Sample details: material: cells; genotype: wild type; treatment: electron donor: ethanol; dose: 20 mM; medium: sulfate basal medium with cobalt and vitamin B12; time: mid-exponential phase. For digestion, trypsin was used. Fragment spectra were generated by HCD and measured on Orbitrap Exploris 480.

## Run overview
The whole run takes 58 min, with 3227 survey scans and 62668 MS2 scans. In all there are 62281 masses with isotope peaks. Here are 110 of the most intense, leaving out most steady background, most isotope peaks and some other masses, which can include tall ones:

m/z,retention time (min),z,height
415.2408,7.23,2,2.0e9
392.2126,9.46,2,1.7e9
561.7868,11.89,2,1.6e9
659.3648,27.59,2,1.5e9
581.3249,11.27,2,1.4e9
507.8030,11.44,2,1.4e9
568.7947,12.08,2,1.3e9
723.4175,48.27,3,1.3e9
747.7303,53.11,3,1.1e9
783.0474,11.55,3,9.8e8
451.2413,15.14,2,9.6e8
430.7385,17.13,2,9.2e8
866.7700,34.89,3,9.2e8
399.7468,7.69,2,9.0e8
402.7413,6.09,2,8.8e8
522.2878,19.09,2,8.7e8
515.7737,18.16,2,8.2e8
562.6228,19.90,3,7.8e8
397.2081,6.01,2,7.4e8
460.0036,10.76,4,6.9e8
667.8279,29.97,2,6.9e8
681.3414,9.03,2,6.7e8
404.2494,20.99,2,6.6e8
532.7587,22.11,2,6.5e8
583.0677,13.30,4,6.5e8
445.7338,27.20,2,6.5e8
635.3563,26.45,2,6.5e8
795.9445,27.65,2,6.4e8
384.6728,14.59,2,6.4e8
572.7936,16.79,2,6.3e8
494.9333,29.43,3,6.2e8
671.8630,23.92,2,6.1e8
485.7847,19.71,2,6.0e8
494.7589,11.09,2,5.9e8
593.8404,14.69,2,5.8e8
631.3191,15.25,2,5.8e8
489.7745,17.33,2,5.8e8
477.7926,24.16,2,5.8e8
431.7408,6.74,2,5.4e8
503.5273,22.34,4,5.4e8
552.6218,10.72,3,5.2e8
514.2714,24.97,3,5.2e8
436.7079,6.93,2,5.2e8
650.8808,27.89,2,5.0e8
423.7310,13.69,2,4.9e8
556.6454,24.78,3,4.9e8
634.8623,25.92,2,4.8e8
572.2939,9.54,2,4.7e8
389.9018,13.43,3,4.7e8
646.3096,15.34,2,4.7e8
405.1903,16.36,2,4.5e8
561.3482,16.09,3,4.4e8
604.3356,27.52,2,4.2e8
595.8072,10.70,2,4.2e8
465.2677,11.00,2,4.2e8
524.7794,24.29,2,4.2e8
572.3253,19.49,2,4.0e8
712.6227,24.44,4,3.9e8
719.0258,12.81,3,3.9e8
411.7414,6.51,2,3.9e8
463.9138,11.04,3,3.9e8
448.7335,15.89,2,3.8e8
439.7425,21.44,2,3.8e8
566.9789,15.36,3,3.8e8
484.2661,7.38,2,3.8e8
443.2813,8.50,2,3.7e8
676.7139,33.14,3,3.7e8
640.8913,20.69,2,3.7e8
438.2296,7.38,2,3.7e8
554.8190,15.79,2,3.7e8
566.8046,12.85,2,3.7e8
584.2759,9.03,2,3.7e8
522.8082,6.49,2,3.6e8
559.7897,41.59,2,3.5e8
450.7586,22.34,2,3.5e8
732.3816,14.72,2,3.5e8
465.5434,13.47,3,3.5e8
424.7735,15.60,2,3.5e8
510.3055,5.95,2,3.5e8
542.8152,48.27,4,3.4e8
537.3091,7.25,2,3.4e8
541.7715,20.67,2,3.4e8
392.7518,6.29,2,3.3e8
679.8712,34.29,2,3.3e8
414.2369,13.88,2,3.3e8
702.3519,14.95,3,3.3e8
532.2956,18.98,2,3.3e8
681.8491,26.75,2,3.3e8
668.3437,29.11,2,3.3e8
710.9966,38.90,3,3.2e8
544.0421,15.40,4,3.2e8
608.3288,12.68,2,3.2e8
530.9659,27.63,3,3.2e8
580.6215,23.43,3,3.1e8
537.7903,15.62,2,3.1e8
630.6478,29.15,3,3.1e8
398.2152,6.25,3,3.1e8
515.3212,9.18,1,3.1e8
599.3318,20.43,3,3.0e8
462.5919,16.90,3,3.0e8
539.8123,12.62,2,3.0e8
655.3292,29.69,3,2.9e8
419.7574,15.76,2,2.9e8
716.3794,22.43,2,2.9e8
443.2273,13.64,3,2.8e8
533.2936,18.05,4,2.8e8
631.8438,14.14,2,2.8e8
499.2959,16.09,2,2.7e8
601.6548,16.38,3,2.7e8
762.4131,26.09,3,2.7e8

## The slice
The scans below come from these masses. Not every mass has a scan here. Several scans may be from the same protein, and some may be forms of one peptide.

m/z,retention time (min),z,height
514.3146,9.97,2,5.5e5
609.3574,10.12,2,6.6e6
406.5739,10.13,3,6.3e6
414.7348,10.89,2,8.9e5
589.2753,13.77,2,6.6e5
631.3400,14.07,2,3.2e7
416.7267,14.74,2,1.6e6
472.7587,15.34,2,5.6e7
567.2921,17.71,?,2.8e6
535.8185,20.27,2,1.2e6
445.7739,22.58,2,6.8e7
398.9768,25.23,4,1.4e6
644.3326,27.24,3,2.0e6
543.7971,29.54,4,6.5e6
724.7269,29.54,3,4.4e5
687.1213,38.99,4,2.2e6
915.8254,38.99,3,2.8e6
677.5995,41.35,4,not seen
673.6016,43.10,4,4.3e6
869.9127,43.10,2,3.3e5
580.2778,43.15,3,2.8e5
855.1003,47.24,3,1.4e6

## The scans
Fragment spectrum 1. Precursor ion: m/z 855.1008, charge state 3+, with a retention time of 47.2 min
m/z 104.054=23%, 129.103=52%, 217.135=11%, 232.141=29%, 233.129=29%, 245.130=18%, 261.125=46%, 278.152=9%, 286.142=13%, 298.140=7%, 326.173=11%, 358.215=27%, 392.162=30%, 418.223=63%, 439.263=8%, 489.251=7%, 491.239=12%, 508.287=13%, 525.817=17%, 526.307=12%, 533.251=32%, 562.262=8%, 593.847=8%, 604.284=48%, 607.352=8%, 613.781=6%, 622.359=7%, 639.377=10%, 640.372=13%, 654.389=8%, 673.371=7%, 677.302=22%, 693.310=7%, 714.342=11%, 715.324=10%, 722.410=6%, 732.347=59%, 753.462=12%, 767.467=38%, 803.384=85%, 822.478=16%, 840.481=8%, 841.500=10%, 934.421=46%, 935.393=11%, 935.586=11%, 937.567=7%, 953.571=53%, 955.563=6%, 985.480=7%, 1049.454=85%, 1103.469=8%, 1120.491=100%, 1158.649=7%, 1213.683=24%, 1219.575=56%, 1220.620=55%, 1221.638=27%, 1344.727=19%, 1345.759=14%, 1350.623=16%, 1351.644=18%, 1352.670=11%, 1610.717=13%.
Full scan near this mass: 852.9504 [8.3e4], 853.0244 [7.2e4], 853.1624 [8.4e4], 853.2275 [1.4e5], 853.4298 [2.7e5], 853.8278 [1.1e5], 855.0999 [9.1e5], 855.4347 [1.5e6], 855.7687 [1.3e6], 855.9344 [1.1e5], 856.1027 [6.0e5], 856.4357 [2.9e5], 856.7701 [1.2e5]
First choice: SVKPLDLSLPYMVADMAQADWGR
Assignment confidence: near certain
Alternative assignments: none
Peaks accounted for:
232.141 → y2
418.223 → y3
533.251 → y4
604.284 → y5
732.347 → y6
803.384 → y7
934.421 → y8
1049.454 → y9
1120.491 → y10
1219.575 → y11
1610.717 → y14
640.372 → b6
753.462 → b7
840.481 → b8
953.571 → b9
525.817 → b10^2
1213.683 → b11
607.352 → b11^2
1344.727 → b12
722.410 → b13^2
714.342 → y6-18
715.324 → y6-17
1103.469 → y10-17
622.359 → b6-18
822.478 → b8-18
233.129 → internal PY-28
261.125 → internal PY
286.142 → internal VAD
326.173 → internal PLD
491.239 → internal PYMV
639.377 → internal PLDLSL
677.302 → internal PYMVAD
104.054 → M immonium

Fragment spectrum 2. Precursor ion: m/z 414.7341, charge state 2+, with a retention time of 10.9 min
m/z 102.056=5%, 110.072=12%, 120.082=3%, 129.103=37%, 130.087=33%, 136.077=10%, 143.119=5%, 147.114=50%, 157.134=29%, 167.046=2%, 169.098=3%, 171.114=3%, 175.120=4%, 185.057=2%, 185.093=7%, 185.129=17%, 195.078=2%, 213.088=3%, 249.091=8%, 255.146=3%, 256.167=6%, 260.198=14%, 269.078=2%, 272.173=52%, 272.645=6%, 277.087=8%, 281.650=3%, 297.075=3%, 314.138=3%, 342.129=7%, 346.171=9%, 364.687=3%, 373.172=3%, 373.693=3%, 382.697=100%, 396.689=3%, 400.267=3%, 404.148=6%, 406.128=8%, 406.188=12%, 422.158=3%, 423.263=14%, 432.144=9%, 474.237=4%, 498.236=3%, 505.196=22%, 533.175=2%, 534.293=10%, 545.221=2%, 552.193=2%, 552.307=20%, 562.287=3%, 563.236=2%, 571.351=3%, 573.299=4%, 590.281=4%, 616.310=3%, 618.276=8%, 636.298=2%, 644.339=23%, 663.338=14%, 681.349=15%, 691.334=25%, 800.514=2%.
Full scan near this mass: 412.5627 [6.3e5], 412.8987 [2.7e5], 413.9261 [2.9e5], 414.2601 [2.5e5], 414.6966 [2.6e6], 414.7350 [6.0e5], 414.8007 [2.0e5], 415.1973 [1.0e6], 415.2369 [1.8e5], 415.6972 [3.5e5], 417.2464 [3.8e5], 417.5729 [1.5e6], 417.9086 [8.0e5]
First choice: AIAVSDPR
Assignment confidence: likely
Alternative assignments: none
Peaks accounted for:
175.120 → y1
272.173 → y2
474.237 → y4
573.299 → y5
644.339 → y6
185.129 → b2
256.167 → b3
255.146 → y2-17
157.134 → a2
373.172 → internal AVSD

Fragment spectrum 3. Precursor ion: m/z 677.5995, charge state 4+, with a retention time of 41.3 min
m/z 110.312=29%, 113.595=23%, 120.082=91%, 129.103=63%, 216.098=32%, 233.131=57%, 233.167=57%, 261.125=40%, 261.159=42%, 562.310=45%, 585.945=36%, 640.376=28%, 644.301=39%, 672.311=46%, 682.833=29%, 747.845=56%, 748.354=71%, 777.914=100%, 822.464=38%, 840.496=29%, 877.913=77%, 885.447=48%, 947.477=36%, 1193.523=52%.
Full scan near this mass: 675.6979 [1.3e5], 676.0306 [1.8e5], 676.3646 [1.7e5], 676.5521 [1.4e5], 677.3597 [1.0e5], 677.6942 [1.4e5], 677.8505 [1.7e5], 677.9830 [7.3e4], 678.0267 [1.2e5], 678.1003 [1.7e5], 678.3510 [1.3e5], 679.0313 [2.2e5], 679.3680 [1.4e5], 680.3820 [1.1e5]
First choice: SVKPLDLSLPYMVADM(ox)AQADWGRK
Assignment confidence: long shot
Alternative assignments: SVKPLDLSLPYM(ox)VADMAQADWGRK (long shot); SVKPLDLSLPYMVADMAQADW(ox)GRK (long shot)
Localization is not certain.
Peaks accounted for (top candidate):
1193.523 → y10
747.845 → y13^2
877.913 → y15^2
640.376 → b6
840.496 → b8
129.103 → y1-18
822.464 → b8-18
748.354 → y13^2+i

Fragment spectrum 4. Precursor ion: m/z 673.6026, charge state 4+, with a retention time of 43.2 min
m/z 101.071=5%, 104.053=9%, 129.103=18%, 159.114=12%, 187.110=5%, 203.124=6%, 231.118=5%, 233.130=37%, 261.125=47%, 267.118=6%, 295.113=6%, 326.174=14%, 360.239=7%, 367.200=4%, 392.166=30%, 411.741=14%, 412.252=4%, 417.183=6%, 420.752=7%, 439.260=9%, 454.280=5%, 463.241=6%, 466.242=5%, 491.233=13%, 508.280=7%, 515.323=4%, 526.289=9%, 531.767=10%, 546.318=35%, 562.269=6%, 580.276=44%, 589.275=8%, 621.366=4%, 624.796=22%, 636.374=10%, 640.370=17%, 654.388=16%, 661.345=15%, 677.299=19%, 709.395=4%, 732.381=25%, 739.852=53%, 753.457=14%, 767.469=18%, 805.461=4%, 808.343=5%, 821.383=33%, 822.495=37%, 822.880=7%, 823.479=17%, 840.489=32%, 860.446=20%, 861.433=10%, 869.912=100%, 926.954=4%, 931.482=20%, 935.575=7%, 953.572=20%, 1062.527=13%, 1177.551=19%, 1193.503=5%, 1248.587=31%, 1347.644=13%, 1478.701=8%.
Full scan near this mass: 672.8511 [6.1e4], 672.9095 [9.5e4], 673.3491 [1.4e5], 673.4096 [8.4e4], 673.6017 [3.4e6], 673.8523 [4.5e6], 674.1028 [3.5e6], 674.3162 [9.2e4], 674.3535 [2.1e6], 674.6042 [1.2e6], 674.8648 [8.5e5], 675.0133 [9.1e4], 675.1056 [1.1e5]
Against scan 1, the neutral mass is about 128.10 Da heavier. Recurring here: that scan's b6, b7, b8 and b9. Shifted by that mass: scan 1's y2 to 360.239 (y3 here), y3 to 546.318 (y4 here), y4 to 661.345 (y5 here), y5 to 732.381 (y6 here), y6 to 860.446 (y7 here).
First choice: SVKPLDLSLPYMVADMAQADWGRK
Assignment confidence: near certain
Alternative assignments: none
Peaks accounted for:
360.239 → y3
546.318 → y4
661.345 → y5
732.381 → y6
860.446 → y7
931.482 → y8
466.242 → y8^2
1062.527 → y9
531.767 → y9^2
1177.551 → y10
589.275 → y10^2
1248.587 → y11
624.796 → y11^2
1347.644 → y12
1478.701 → y13
739.852 → y13^2
821.383 → y14^2
869.912 → y15^2
580.276 → y15^3
187.110 → b2
412.252 → b4
640.370 → b6
753.457 → b7
840.489 → b8
420.752 → b8^2
953.572 → b9
129.103 → y1-18
411.741 → b8-18^2
935.575 → b9-18
159.114 → a2
203.124 → internal MV-28
231.118 → internal MV
233.130 → internal PY-28
261.125 → internal PY
267.118 → internal YM-28
295.113 → internal YM
326.174 → internal PLD
392.166 → internal PYM
417.183 → internal MVAD
439.260 → internal PLDL
491.233 → internal PYMV
526.289 → internal PLDLS
677.299 → internal PYMVAD
101.071 → Q immonium
104.053 → M immonium

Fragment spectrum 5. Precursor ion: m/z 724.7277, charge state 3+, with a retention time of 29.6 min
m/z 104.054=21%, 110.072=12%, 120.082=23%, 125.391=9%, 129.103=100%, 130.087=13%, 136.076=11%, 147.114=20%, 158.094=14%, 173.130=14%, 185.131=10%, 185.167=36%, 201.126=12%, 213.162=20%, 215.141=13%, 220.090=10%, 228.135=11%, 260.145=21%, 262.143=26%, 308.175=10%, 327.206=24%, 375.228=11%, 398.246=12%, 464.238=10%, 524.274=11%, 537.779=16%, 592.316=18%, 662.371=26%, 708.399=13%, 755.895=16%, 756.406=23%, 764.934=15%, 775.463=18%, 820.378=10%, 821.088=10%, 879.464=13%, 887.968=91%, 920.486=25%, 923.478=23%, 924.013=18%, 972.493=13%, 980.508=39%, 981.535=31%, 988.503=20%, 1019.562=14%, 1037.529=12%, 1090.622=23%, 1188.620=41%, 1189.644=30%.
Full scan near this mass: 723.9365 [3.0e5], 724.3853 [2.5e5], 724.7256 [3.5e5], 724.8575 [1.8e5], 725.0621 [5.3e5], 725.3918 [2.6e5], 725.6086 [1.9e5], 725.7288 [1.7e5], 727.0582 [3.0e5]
First choice: VLNAPTDNKEMAIIMDRIK
Assignment confidence: very likely
Alternative assignments: none
Peaks accounted for:
147.114 → y1
662.371 → y5
775.463 → y6
1090.622 → y9
887.968 → y15^2
923.478 → y16^2
980.508 → y17^2
213.162 → b2
327.206 → b3
398.246 → b4
755.895 → b14^2
129.103 → y1-18
130.087 → y1-17
879.464 → y15-17^2
185.167 → a2
104.054 → M immonium

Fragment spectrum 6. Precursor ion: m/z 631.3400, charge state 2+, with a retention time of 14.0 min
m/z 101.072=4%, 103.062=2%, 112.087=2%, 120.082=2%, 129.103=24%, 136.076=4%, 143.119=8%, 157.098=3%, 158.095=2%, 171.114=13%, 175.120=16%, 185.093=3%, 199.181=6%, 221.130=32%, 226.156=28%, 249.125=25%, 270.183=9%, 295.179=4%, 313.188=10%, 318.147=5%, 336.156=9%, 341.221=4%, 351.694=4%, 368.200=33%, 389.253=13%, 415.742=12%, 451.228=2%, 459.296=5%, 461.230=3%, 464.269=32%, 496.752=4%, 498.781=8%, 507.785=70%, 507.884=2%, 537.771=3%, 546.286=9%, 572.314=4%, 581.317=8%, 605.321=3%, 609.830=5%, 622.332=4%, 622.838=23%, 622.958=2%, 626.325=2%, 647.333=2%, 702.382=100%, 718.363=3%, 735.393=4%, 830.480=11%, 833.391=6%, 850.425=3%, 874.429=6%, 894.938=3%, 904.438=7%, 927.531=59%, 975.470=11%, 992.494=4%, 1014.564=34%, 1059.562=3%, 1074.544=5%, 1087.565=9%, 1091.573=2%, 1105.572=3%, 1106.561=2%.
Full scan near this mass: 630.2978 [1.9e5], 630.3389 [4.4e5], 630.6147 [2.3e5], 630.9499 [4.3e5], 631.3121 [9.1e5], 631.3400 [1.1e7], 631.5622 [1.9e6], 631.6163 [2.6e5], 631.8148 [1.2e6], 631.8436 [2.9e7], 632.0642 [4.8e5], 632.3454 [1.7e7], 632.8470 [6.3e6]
First choice: AVVAADAGRFER
Assignment confidence: near certain
Alternative assignments: none
Peaks accounted for:
175.120 → y1
451.228 → y3
735.393 → y6
368.200 → y6^2
850.425 → y7
461.230 → y8^2
992.494 → y9
496.752 → y9^2
1091.573 → y10
546.286 → y10^2
171.114 → b2
270.183 → b3
341.221 → b4
1087.565 → b11
158.095 → y1-17
647.333 → y5-17
718.363 → y6-17
833.391 → y7-17
904.438 → y8-17
975.470 → y9-17
1074.544 → y10-17
537.771 → y10-17^2
143.119 → a2
1059.562 → a11
622.332 → precursor-18^2
112.087 → R-17 immonium
120.082 → F immonium
Probably co-isolated: TFSPKPTDITR [z=2] - b2 249.125, b3 336.156, y3 389.253, y6 702.382, y7 830.480, y8 927.531, y9 1014.564

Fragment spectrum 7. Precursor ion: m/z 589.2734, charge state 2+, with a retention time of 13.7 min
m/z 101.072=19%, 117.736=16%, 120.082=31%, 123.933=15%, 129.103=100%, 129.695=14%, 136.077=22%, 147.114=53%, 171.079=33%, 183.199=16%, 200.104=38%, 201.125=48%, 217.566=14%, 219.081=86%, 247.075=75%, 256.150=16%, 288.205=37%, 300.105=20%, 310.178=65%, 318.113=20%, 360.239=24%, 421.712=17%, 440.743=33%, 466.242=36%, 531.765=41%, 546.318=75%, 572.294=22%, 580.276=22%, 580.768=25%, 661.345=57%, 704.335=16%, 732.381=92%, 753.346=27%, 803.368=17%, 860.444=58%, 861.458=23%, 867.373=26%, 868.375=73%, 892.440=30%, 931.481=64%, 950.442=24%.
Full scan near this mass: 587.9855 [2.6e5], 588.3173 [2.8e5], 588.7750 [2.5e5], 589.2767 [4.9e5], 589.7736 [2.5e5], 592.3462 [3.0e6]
Relative to scan 4, this peptide measures about 1513.85 Da lighter. Recurring here: that scan's y3, y4, y5, y6, y7, y8, y8^2 and y9^2.
First choice: DMAQADWGRK
Assignment confidence: very likely
Alternative assignments: none
Peaks accounted for:
147.114 → y1
360.239 → y3
546.318 → y4
661.345 → y5
732.381 → y6
860.444 → y7
931.481 → y8
466.242 → y8^2
531.765 → y9^2
247.075 → b2
318.113 → b3
129.103 → y1-18
300.105 → b3-18
219.081 → a2
580.276 → precursor-18^2
580.768 → precursor-17^2
200.104 → internal AQ
101.072 → Q immonium

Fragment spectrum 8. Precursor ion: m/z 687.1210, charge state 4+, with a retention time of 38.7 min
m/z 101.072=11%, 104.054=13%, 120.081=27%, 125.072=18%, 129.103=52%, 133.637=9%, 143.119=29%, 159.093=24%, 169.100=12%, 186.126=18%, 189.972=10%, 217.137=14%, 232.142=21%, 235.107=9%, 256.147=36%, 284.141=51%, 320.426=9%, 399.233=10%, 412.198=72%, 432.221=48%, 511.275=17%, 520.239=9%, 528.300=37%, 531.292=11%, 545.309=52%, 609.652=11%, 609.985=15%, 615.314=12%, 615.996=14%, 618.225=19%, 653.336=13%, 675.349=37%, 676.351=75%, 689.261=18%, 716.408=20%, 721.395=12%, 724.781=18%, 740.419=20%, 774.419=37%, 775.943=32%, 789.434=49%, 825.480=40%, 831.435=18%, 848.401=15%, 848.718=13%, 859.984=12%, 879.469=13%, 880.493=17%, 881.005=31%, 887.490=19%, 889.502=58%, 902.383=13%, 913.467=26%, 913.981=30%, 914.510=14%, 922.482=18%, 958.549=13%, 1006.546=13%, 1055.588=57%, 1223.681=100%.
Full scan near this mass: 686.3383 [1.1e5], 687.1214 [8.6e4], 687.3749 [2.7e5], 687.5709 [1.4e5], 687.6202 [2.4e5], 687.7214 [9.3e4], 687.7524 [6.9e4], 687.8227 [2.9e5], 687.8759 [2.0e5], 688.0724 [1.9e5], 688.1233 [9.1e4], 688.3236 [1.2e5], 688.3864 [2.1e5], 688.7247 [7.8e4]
First choice: NTIKPLVDKWTMASGNSILMLAEGR
Assignment confidence: very likely
Alternative assignments: none
Peaks accounted for:
232.142 → y2
432.221 → y4
545.309 → y5
676.351 → y6
789.434 → y7
399.233 → b10^3
922.482 → b17^2
615.314 → b17^3
913.467 → b17-18^2
913.981 → b17-17^2
104.054 → M immonium
159.093 → W immonium

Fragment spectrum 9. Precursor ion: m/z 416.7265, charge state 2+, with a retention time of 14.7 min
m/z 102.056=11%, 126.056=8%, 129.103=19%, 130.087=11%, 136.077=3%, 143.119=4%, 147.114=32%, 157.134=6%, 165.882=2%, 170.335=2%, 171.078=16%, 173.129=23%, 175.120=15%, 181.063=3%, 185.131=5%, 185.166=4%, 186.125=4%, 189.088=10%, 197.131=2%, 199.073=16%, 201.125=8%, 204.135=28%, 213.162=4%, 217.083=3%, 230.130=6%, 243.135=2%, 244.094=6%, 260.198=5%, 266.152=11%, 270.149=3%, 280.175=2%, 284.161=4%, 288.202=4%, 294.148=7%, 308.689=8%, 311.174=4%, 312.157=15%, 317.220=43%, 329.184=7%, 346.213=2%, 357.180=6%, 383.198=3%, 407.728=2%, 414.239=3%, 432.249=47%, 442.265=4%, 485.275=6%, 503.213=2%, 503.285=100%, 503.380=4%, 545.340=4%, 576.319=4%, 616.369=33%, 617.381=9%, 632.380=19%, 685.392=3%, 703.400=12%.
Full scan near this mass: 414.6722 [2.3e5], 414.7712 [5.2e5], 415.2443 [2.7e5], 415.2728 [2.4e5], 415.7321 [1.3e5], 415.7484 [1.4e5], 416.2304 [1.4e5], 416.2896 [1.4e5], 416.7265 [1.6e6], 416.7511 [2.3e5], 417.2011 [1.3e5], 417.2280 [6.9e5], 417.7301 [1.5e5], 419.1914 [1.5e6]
First choice: ESLADGIK
Assignment confidence: near certain
Alternative assignments: none
Peaks accounted for:
147.114 → y1
260.198 → y2
317.220 → y3
432.249 → y4
503.285 → y5
616.369 → y6
308.689 → y6^2
703.400 → y7
217.083 → b2
129.103 → y1-18
130.087 → y1-17
414.239 → y4-18
485.275 → y5-18
685.392 → y7-18
199.073 → b2-18
312.157 → b3-18
383.198 → b4-18
102.056 → a1
189.088 → a2
157.134 → internal LA-28
173.129 → internal SL-28
185.131 → internal LA
201.125 → internal SL
244.094 → internal ADG
357.180 → internal LADG

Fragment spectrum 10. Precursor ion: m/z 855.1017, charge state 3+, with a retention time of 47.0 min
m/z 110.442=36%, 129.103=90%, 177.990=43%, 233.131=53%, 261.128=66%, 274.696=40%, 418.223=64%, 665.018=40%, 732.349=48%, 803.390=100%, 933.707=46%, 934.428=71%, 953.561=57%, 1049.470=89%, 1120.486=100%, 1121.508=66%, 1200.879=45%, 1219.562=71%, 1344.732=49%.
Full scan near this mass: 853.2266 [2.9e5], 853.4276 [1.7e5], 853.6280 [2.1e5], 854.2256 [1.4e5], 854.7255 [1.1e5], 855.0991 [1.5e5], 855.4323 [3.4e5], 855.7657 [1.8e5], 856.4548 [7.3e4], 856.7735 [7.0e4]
The same precursor as scan 1 and at about the same time. The peaks in common include that scan's b12, y3, y6, y7, y8, y10 and y11.
First choice: SVKPLDLSLPYMVADMAQADWGR
Assignment confidence: very likely
Alternative assignments: none
Peaks accounted for:
418.223 → y3
732.349 → y6
803.390 → y7
934.428 → y8
1120.486 → y10
1219.562 → y11
1344.732 → b12
233.131 → internal PY-28
261.128 → internal PY

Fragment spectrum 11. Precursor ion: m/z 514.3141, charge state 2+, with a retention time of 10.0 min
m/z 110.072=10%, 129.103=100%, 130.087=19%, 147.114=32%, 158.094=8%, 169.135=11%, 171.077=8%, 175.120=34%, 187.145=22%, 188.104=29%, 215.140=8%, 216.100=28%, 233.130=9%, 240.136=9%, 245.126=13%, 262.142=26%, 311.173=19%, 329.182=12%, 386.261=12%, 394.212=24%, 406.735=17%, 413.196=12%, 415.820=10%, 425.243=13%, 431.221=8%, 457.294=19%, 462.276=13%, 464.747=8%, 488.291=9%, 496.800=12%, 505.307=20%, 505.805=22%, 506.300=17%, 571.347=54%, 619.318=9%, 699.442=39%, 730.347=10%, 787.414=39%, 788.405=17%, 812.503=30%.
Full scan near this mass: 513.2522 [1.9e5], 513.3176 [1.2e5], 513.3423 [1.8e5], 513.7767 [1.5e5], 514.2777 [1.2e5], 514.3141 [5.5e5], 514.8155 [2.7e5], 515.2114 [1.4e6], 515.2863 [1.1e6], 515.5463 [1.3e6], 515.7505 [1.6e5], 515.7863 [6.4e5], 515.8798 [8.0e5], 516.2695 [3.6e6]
First choice: NTIKPLVDK
Assignment confidence: near certain
Alternative assignments: none
Peaks accounted for:
147.114 → y1
262.142 → y2
571.347 → y5
699.442 → y6
457.294 → y8^2
216.100 → b2
329.182 → b3
129.103 → y1-18
130.087 → y1-17
311.173 → b3-18
188.104 → a2
505.307 → precursor-18^2
505.805 → precursor-17^2
425.243 → internal PLVD

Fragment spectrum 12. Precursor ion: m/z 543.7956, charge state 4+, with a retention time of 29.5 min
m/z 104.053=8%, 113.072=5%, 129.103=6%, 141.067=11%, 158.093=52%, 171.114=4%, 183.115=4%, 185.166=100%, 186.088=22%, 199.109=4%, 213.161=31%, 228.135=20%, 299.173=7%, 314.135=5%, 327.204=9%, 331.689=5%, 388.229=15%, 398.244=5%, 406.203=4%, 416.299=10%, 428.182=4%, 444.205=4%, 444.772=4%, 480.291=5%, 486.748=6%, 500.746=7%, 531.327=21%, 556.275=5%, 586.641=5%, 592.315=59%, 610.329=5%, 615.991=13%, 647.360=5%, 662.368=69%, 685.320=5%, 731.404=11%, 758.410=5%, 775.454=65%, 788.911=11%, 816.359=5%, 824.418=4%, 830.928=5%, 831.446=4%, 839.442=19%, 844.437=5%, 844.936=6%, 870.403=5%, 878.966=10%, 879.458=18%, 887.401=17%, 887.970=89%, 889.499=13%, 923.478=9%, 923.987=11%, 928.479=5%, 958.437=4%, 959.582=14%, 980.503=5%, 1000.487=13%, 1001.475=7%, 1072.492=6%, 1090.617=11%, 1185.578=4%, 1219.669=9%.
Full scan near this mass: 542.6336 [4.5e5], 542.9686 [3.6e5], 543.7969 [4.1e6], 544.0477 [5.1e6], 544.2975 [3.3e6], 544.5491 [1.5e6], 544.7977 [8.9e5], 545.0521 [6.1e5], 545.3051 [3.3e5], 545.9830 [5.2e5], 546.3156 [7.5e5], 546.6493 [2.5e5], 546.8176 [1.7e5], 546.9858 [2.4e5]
The same neutral mass as scan 5, at another charge and at about the same time. The peaks in common include that scan's b3, b4, y5, y6, y9, y15^2, y16^2 and y17^2.
First choice: VLNAPTDNKEMAIIMDRIK
Assignment confidence: near certain
Alternative assignments: none
Peaks accounted for:
416.299 → y3
531.327 → y4
662.368 → y5
331.689 → y5^2
775.454 → y6
388.229 → y6^2
444.772 → y7^2
959.582 → y8
480.291 → y8^2
1090.617 → y9
1219.669 → y10
610.329 → y10^2
731.404 → y12^2
788.911 → y13^2
839.442 → y14^2
887.970 → y15^2
592.315 → y15^3
923.478 → y16^2
615.991 → y16^3
980.503 → y17^2
213.161 → b2
327.204 → b3
398.244 → b4
129.103 → y1-18
830.928 → y14-17^2
878.966 → y15-18^2
879.458 → y15-17^2
185.166 → a2
158.093 → internal NA-28
171.114 → internal PT-28
186.088 → internal NA
199.109 → internal PT
228.135 → internal LN
299.173 → internal LNA
314.135 → internal PTD
428.182 → internal PTDN
556.275 → internal PTDNK
685.320 → internal PTDNKE
104.053 → M immonium
923.987 → y16^2+i

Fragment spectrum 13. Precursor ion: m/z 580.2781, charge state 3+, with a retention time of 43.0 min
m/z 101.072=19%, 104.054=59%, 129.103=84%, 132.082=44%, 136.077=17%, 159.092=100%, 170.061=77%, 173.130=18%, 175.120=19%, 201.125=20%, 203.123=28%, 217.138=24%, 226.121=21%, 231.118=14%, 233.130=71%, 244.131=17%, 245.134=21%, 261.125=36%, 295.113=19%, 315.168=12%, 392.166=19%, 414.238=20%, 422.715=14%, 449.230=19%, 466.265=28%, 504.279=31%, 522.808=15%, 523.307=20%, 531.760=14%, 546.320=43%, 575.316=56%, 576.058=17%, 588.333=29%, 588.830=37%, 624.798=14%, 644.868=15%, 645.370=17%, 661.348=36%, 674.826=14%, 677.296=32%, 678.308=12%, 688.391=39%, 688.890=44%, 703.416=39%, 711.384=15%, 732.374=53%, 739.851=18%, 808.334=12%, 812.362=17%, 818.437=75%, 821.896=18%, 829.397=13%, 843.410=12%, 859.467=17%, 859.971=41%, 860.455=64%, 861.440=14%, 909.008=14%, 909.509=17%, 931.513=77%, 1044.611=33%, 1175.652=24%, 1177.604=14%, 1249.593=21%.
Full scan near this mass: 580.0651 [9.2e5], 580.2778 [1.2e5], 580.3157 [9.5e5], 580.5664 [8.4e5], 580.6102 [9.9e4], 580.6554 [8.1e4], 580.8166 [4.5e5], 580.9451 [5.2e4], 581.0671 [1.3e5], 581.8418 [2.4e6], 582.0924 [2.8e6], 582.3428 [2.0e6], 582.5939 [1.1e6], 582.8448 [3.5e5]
Compared with scan 7, the neutral mass is about 561.28 Da heavier. Shared peaks include that scan's y4, y5, y6, y7 and y9^2.
First choice: PYMVADMAQADWGRK
Assignment confidence: near certain
Alternative assignments: none
Peaks accounted for:
546.320 → y4
661.348 → y5
732.374 → y6
860.455 → y7
531.760 → y9^2
624.798 → y11^2
739.851 → y13^2
261.125 → b2
392.166 → b3
677.296 → b6
808.334 → b7
129.103 → y1-18
843.410 → y7-17
812.362 → y14-18^2
233.130 → a2
101.072 → Q immonium
104.054 → M immonium
136.077 → Y immonium
159.092 → W immonium

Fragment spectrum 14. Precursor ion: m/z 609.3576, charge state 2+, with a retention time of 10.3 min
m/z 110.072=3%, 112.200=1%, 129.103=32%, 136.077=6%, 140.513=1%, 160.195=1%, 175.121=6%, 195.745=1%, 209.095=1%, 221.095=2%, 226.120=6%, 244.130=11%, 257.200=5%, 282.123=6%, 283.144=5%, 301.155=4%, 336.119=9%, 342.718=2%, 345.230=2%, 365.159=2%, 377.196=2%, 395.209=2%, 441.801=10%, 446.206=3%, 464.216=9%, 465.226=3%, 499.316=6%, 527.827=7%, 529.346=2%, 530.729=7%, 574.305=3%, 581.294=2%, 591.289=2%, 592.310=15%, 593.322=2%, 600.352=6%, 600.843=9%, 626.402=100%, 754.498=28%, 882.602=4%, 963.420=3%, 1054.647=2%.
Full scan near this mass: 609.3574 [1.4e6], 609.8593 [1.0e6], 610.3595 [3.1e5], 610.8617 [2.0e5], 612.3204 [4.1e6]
First choice: YGDKKPLAGLR
Assignment confidence: near certain
Alternative assignments: none
Peaks accounted for:
175.121 → y1
345.230 → y3
529.346 → y5
626.402 → y6
754.498 → y7
882.602 → y8
441.801 → y8^2
499.316 → y9^2
1054.647 → y10
527.827 → y10^2
221.095 → b2
336.119 → b3
464.216 → b4
592.310 → b5
446.206 → b4-18
574.305 → b5-18
600.352 → precursor-18^2
600.843 → precursor-17^2
244.130 → internal DK
257.200 → internal KK
301.155 → internal GDK
136.077 → Y immonium

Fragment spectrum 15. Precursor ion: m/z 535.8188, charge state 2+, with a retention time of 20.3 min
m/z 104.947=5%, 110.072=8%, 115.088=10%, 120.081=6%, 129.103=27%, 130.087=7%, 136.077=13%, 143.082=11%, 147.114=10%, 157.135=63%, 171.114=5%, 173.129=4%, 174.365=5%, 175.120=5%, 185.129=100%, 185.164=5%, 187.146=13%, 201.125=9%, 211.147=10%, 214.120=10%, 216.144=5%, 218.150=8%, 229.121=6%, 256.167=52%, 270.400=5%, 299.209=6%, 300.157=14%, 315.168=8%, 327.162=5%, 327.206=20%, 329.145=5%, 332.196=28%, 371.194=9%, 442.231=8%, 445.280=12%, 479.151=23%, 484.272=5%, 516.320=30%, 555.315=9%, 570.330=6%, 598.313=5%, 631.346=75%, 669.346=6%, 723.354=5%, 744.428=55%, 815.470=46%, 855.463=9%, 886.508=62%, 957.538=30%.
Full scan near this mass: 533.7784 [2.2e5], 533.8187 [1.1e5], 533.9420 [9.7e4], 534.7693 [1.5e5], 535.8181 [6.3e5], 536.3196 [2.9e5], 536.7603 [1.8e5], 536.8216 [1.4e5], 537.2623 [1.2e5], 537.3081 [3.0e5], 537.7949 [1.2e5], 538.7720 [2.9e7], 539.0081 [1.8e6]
First choice: LAAAIDAINAK
Assignment confidence: near certain
Alternative assignments: none
Peaks accounted for:
147.114 → y1
218.150 → y2
332.196 → y3
445.280 → y4
516.320 → y5
631.346 → y6
744.428 → y7
815.470 → y8
886.508 → y9
957.538 → y10
185.129 → b2
256.167 → b3
327.206 → b4
555.315 → b6
129.103 → y1-18
130.087 → y1-17
201.125 → y2-17
315.168 → y3-17
157.135 → a2
299.209 → a4
115.088 → internal AA-28
143.082 → internal AA
214.120 → internal AAA
229.121 → internal ID
300.157 → internal AID
371.194 → internal AAID

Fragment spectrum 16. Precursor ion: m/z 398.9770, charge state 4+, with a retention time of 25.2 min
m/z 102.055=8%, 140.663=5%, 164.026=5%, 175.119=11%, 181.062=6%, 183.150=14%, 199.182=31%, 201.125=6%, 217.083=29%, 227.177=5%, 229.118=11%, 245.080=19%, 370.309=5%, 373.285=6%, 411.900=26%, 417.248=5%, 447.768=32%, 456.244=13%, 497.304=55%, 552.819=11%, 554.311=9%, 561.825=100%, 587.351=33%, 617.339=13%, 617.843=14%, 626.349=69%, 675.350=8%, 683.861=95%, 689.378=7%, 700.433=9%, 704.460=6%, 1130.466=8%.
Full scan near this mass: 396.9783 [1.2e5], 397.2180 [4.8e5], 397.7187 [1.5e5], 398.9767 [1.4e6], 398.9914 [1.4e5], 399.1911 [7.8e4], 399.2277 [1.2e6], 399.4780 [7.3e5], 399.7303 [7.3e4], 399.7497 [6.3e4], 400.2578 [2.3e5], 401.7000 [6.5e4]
First choice: LLDEEVARLHLER
Assignment confidence: near certain
Alternative assignments: none
Peaks accounted for:
175.119 → y1
417.248 → y3
554.311 → y4
447.768 → y7^2
497.304 → y8^2
561.825 → y9^2
626.349 → y10^2
683.861 → y11^2
456.244 → y11^3
227.177 → b2
552.819 → y9-18^2
617.339 → y10-18^2
675.350 → y11-17^2
199.182 → a2
201.125 → internal LD-28
217.083 → internal DE-28
229.118 → internal LD
245.080 → internal DE
102.055 → E immonium
617.843 → y10-18^2+i

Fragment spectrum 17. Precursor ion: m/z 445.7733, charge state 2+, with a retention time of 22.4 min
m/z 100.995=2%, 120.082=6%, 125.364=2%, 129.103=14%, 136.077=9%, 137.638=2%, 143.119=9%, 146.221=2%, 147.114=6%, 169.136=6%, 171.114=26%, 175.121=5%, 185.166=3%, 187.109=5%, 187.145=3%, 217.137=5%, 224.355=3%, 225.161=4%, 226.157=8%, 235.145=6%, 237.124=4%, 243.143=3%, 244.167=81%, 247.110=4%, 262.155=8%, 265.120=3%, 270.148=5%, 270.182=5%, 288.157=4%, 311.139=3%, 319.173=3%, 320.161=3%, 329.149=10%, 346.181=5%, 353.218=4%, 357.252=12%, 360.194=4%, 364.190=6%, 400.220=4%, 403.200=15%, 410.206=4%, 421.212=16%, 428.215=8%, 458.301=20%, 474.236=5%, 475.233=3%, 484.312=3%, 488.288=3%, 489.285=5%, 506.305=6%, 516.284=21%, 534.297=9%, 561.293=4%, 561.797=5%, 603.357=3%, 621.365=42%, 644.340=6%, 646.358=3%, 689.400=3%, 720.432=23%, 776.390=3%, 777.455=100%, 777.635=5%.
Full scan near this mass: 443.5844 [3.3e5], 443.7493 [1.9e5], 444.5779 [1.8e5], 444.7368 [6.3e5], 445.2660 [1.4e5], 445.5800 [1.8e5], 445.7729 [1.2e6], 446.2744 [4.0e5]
First choice: IGVYTLPK
Assignment confidence: near certain
Alternative assignments: none
Peaks accounted for:
147.114 → y1
244.167 → y2
357.252 → y3
458.301 → y4
621.365 → y5
720.432 → y6
777.455 → y7
171.114 → b2
270.182 → b3
534.297 → b5
129.103 → y1-18
226.157 → y2-18
603.357 → y5-18
516.284 → b5-18
143.119 → a2
237.124 → internal YT-28
247.110 → internal YT-18
265.120 → internal YT
320.161 → internal GVY
346.181 → internal VYT-18
364.190 → internal VYT
421.212 → internal GVYT
136.077 → Y immonium

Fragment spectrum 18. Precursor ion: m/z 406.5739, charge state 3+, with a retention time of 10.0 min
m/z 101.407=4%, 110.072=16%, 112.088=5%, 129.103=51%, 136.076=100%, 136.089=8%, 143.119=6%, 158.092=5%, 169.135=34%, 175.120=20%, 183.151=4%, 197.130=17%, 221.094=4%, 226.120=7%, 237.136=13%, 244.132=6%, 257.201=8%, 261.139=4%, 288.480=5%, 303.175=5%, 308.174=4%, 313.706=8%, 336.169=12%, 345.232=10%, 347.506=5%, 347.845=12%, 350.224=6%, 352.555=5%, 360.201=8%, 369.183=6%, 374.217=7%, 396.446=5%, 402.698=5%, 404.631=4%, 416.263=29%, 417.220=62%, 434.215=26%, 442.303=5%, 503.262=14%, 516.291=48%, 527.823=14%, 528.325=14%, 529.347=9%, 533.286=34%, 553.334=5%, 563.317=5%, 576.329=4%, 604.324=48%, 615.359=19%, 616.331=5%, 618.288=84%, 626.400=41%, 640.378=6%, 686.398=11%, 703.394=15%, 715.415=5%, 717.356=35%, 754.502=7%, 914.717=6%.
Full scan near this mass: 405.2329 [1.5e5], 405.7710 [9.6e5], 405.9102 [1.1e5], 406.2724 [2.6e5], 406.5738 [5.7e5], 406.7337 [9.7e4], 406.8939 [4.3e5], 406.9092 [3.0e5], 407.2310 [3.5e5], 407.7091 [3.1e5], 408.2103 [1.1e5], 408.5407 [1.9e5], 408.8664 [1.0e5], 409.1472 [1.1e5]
The same neutral mass as scan 14, in a different charge state and at about the same time. Recurring here: scan 14's b2, y1, y3, y5, y6, y7 and y10^2.
First choice: YGDKKPLAGLR
Assignment confidence: near certain
Alternative assignments: none
Peaks accounted for:
175.120 → y1
345.232 → y3
416.263 → y4
529.347 → y5
626.400 → y6
313.706 → y6^2
754.502 → y7
527.823 → y10^2
221.094 → b2
158.092 → y1-17
112.088 → R-17 immonium
136.076 → Y immonium
528.325 → y10^2+i

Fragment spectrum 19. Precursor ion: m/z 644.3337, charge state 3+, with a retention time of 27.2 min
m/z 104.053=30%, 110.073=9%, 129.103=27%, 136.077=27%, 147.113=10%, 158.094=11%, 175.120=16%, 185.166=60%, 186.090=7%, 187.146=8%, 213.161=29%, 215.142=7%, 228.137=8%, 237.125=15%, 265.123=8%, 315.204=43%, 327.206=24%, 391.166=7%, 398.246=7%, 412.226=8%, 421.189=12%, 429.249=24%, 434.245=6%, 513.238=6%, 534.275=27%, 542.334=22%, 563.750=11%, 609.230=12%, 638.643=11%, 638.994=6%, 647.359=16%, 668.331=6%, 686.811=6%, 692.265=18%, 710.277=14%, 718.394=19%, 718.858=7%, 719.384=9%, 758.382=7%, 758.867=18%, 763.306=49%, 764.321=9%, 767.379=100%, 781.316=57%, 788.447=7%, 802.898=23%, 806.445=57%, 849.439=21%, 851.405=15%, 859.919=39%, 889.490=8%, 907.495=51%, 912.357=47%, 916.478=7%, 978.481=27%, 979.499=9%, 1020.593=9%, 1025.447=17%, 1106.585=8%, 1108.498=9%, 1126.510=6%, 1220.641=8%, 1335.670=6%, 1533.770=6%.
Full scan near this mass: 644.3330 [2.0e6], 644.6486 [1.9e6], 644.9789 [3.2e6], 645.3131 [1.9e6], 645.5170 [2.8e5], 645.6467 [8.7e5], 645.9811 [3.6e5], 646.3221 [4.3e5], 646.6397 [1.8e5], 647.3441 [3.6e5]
Against scan 12, the neutral mass is about 241.17 Da lighter. Shared peaks include scan 12's b2, b3 and b4. Moved by the same mass: that scan's y3 to 175.120 (y1 here), y5 to 421.189 (y3 here), y6 to 534.275 (y4 here), y8 to 718.394 (y6 here), y9 to 849.439 (y7 here).
First choice: VLNAPTDNKEMAIIMDR
Assignment confidence: near certain
Alternative assignments: none
Peaks accounted for:
175.120 → y1
421.189 → y3
534.275 → y4
647.359 → y5
718.394 → y6
849.439 → y7
978.481 → y8
1106.585 → y9
668.331 → y11^2
718.858 → y12^2
767.379 → y13^2
802.898 → y14^2
859.919 → y15^2
213.161 → b2
327.206 → b3
398.246 → b4
158.094 → y1-17
758.867 → y13-17^2
851.405 → y15-17^2
185.166 → a2
186.090 → internal NA
228.137 → internal LN
104.053 → M immonium

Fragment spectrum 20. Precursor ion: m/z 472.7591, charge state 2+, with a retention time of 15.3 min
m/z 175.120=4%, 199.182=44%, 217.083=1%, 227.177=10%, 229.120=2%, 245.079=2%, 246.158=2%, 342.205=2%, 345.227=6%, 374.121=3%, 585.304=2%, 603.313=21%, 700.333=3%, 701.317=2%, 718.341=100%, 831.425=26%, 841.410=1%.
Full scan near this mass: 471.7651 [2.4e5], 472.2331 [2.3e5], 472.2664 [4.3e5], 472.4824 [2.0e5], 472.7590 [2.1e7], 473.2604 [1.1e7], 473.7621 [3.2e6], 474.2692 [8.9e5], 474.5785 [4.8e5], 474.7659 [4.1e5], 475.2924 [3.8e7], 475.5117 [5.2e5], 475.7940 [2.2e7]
First choice: LLDEEVAR
Assignment confidence: near certain
Alternative assignments: none
Peaks accounted for:
175.120 → y1
246.158 → y2
345.227 → y3
603.313 → y5
718.341 → y6
831.425 → y7
227.177 → b2
342.205 → b3
585.304 → y5-18
700.333 → y6-18
701.317 → y6-17
199.182 → a2
217.083 → internal DE-28
229.120 → internal LD
245.079 → internal DE
374.121 → internal DEE

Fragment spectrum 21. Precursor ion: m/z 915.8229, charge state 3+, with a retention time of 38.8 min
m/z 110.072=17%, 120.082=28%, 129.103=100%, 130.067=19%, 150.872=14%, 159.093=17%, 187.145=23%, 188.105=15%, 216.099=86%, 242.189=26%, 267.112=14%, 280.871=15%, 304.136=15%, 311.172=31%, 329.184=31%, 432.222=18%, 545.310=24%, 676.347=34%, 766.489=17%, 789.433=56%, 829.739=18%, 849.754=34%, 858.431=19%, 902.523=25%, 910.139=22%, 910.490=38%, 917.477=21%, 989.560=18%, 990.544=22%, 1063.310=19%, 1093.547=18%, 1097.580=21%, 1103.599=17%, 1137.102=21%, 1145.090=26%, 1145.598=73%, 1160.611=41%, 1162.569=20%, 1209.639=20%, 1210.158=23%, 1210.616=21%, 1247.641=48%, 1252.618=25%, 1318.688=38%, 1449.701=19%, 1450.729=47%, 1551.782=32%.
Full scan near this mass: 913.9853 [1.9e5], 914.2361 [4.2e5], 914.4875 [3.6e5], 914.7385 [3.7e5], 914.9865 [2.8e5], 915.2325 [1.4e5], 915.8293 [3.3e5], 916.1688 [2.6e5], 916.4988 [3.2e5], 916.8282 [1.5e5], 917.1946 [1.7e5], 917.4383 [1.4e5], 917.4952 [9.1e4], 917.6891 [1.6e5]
The same neutral mass as scan 8, at another charge and at about the same time. The peaks in common include that scan's y4, y5, y6 and y7.
First choice: NTIKPLVDKWTMASGNSILMLAEGR
Assignment confidence: near certain
Alternative assignments: none
Peaks accounted for:
432.222 → y4
545.310 → y5
676.347 → y6
789.433 → y7
902.523 → y8
989.560 → y9
1103.599 → y10
1160.611 → y11
1247.641 → y12
1318.688 → y13
1449.701 → y14
1145.090 → y21^2
216.099 → b2
329.184 → b3
766.489 → b7
311.172 → b3-18
188.105 → a2
910.139 → precursor-17^3
242.189 → internal IK
304.136 → internal TMA
159.093 → W immonium

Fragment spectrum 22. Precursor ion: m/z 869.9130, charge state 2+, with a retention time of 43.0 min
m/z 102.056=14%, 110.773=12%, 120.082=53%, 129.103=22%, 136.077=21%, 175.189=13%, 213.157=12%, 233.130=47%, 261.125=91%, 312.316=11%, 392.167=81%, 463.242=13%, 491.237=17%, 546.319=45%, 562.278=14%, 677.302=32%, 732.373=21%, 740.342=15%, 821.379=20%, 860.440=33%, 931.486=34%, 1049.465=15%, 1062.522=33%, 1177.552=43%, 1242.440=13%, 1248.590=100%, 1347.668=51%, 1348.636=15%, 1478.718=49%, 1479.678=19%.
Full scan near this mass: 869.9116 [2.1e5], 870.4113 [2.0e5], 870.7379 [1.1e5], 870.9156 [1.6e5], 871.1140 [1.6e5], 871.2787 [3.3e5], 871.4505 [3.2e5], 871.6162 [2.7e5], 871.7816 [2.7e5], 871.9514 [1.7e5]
Same neutral mass as scan 13, in a different charge state and at about the same time. Recurring here: scan 13's b2, b3, b6, y4 and y7.
First choice: PYMVADMAQADWGRK
Assignment confidence: near certain
Alternative assignments: none
Peaks accounted for:
546.319 → y4
860.440 → y7
931.486 → y8
1062.522 → y9
1177.552 → y10
1248.590 → y11
1347.668 → y12
1478.718 → y13
821.379 → y14^2
261.125 → b2
392.167 → b3
491.237 → b4
562.278 → b5
677.302 → b6
129.103 → y1-18
233.130 → a2
463.242 → a4
136.077 → Y immonium

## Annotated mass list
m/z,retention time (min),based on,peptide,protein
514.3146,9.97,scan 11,NTIKPLVDK,ahcY
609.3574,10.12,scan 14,YGDKKPLAGLR,ahcY
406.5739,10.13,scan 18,YGDKKPLAGLR,ahcY
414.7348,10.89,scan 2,AIAVSDPR (uncertain),"Histidine kinase (A0A4P6HQY3), if the peptide is right"
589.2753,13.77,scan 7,DMAQADWGRK,ahcY
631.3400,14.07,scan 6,AVVAADAGRFER,ahcY
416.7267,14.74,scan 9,ESLADGIK,ahcY
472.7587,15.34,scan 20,LLDEEVAR,ahcY
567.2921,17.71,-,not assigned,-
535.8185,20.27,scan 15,LAAAIDAINAK,Histidine kinase (A0A4P6HQY3)
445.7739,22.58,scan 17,IGVYTLPK,ahcY
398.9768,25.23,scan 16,LLDEEVARLHLER,ahcY
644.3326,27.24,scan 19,VLNAPTDNKEMAIIMDR,ahcY
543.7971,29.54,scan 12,VLNAPTDNKEMAIIMDRIK,ahcY
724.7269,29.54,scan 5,VLNAPTDNKEMAIIMDRIK,ahcY
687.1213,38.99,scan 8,NTIKPLVDKWTMASGNSILMLAEGR,ahcY
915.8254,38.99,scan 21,NTIKPLVDKWTMASGNSILMLAEGR,ahcY
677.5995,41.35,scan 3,SVKPLDLSLPYMVADM(ox)AQADWGRK (only a guess),"ahcY, if the peptide is right"
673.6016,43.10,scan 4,SVKPLDLSLPYMVADMAQADWGRK,ahcY
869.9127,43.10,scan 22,PYMVADMAQADWGRK,ahcY
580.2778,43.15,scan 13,PYMVADMAQADWGRK,ahcY
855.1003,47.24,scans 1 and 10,SVKPLDLSLPYMVADMAQADWGR,ahcY

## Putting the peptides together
- Scans 1, 4, 5, 6, 7, 8, 9, 10, 11, 12, 13, 14, 16, 17, 18, 19, 20, 21 and 22: 14 peptides of Adenosylhomocysteinase (ahcY, A0A4P6HHK5, Solidesulfovibrio carbinolicus). These scans cover residues 2-25, 44-54, 158-188, 240-247, 363-387 and 423-443 of its 474 residues. Scan 3 may belong here too.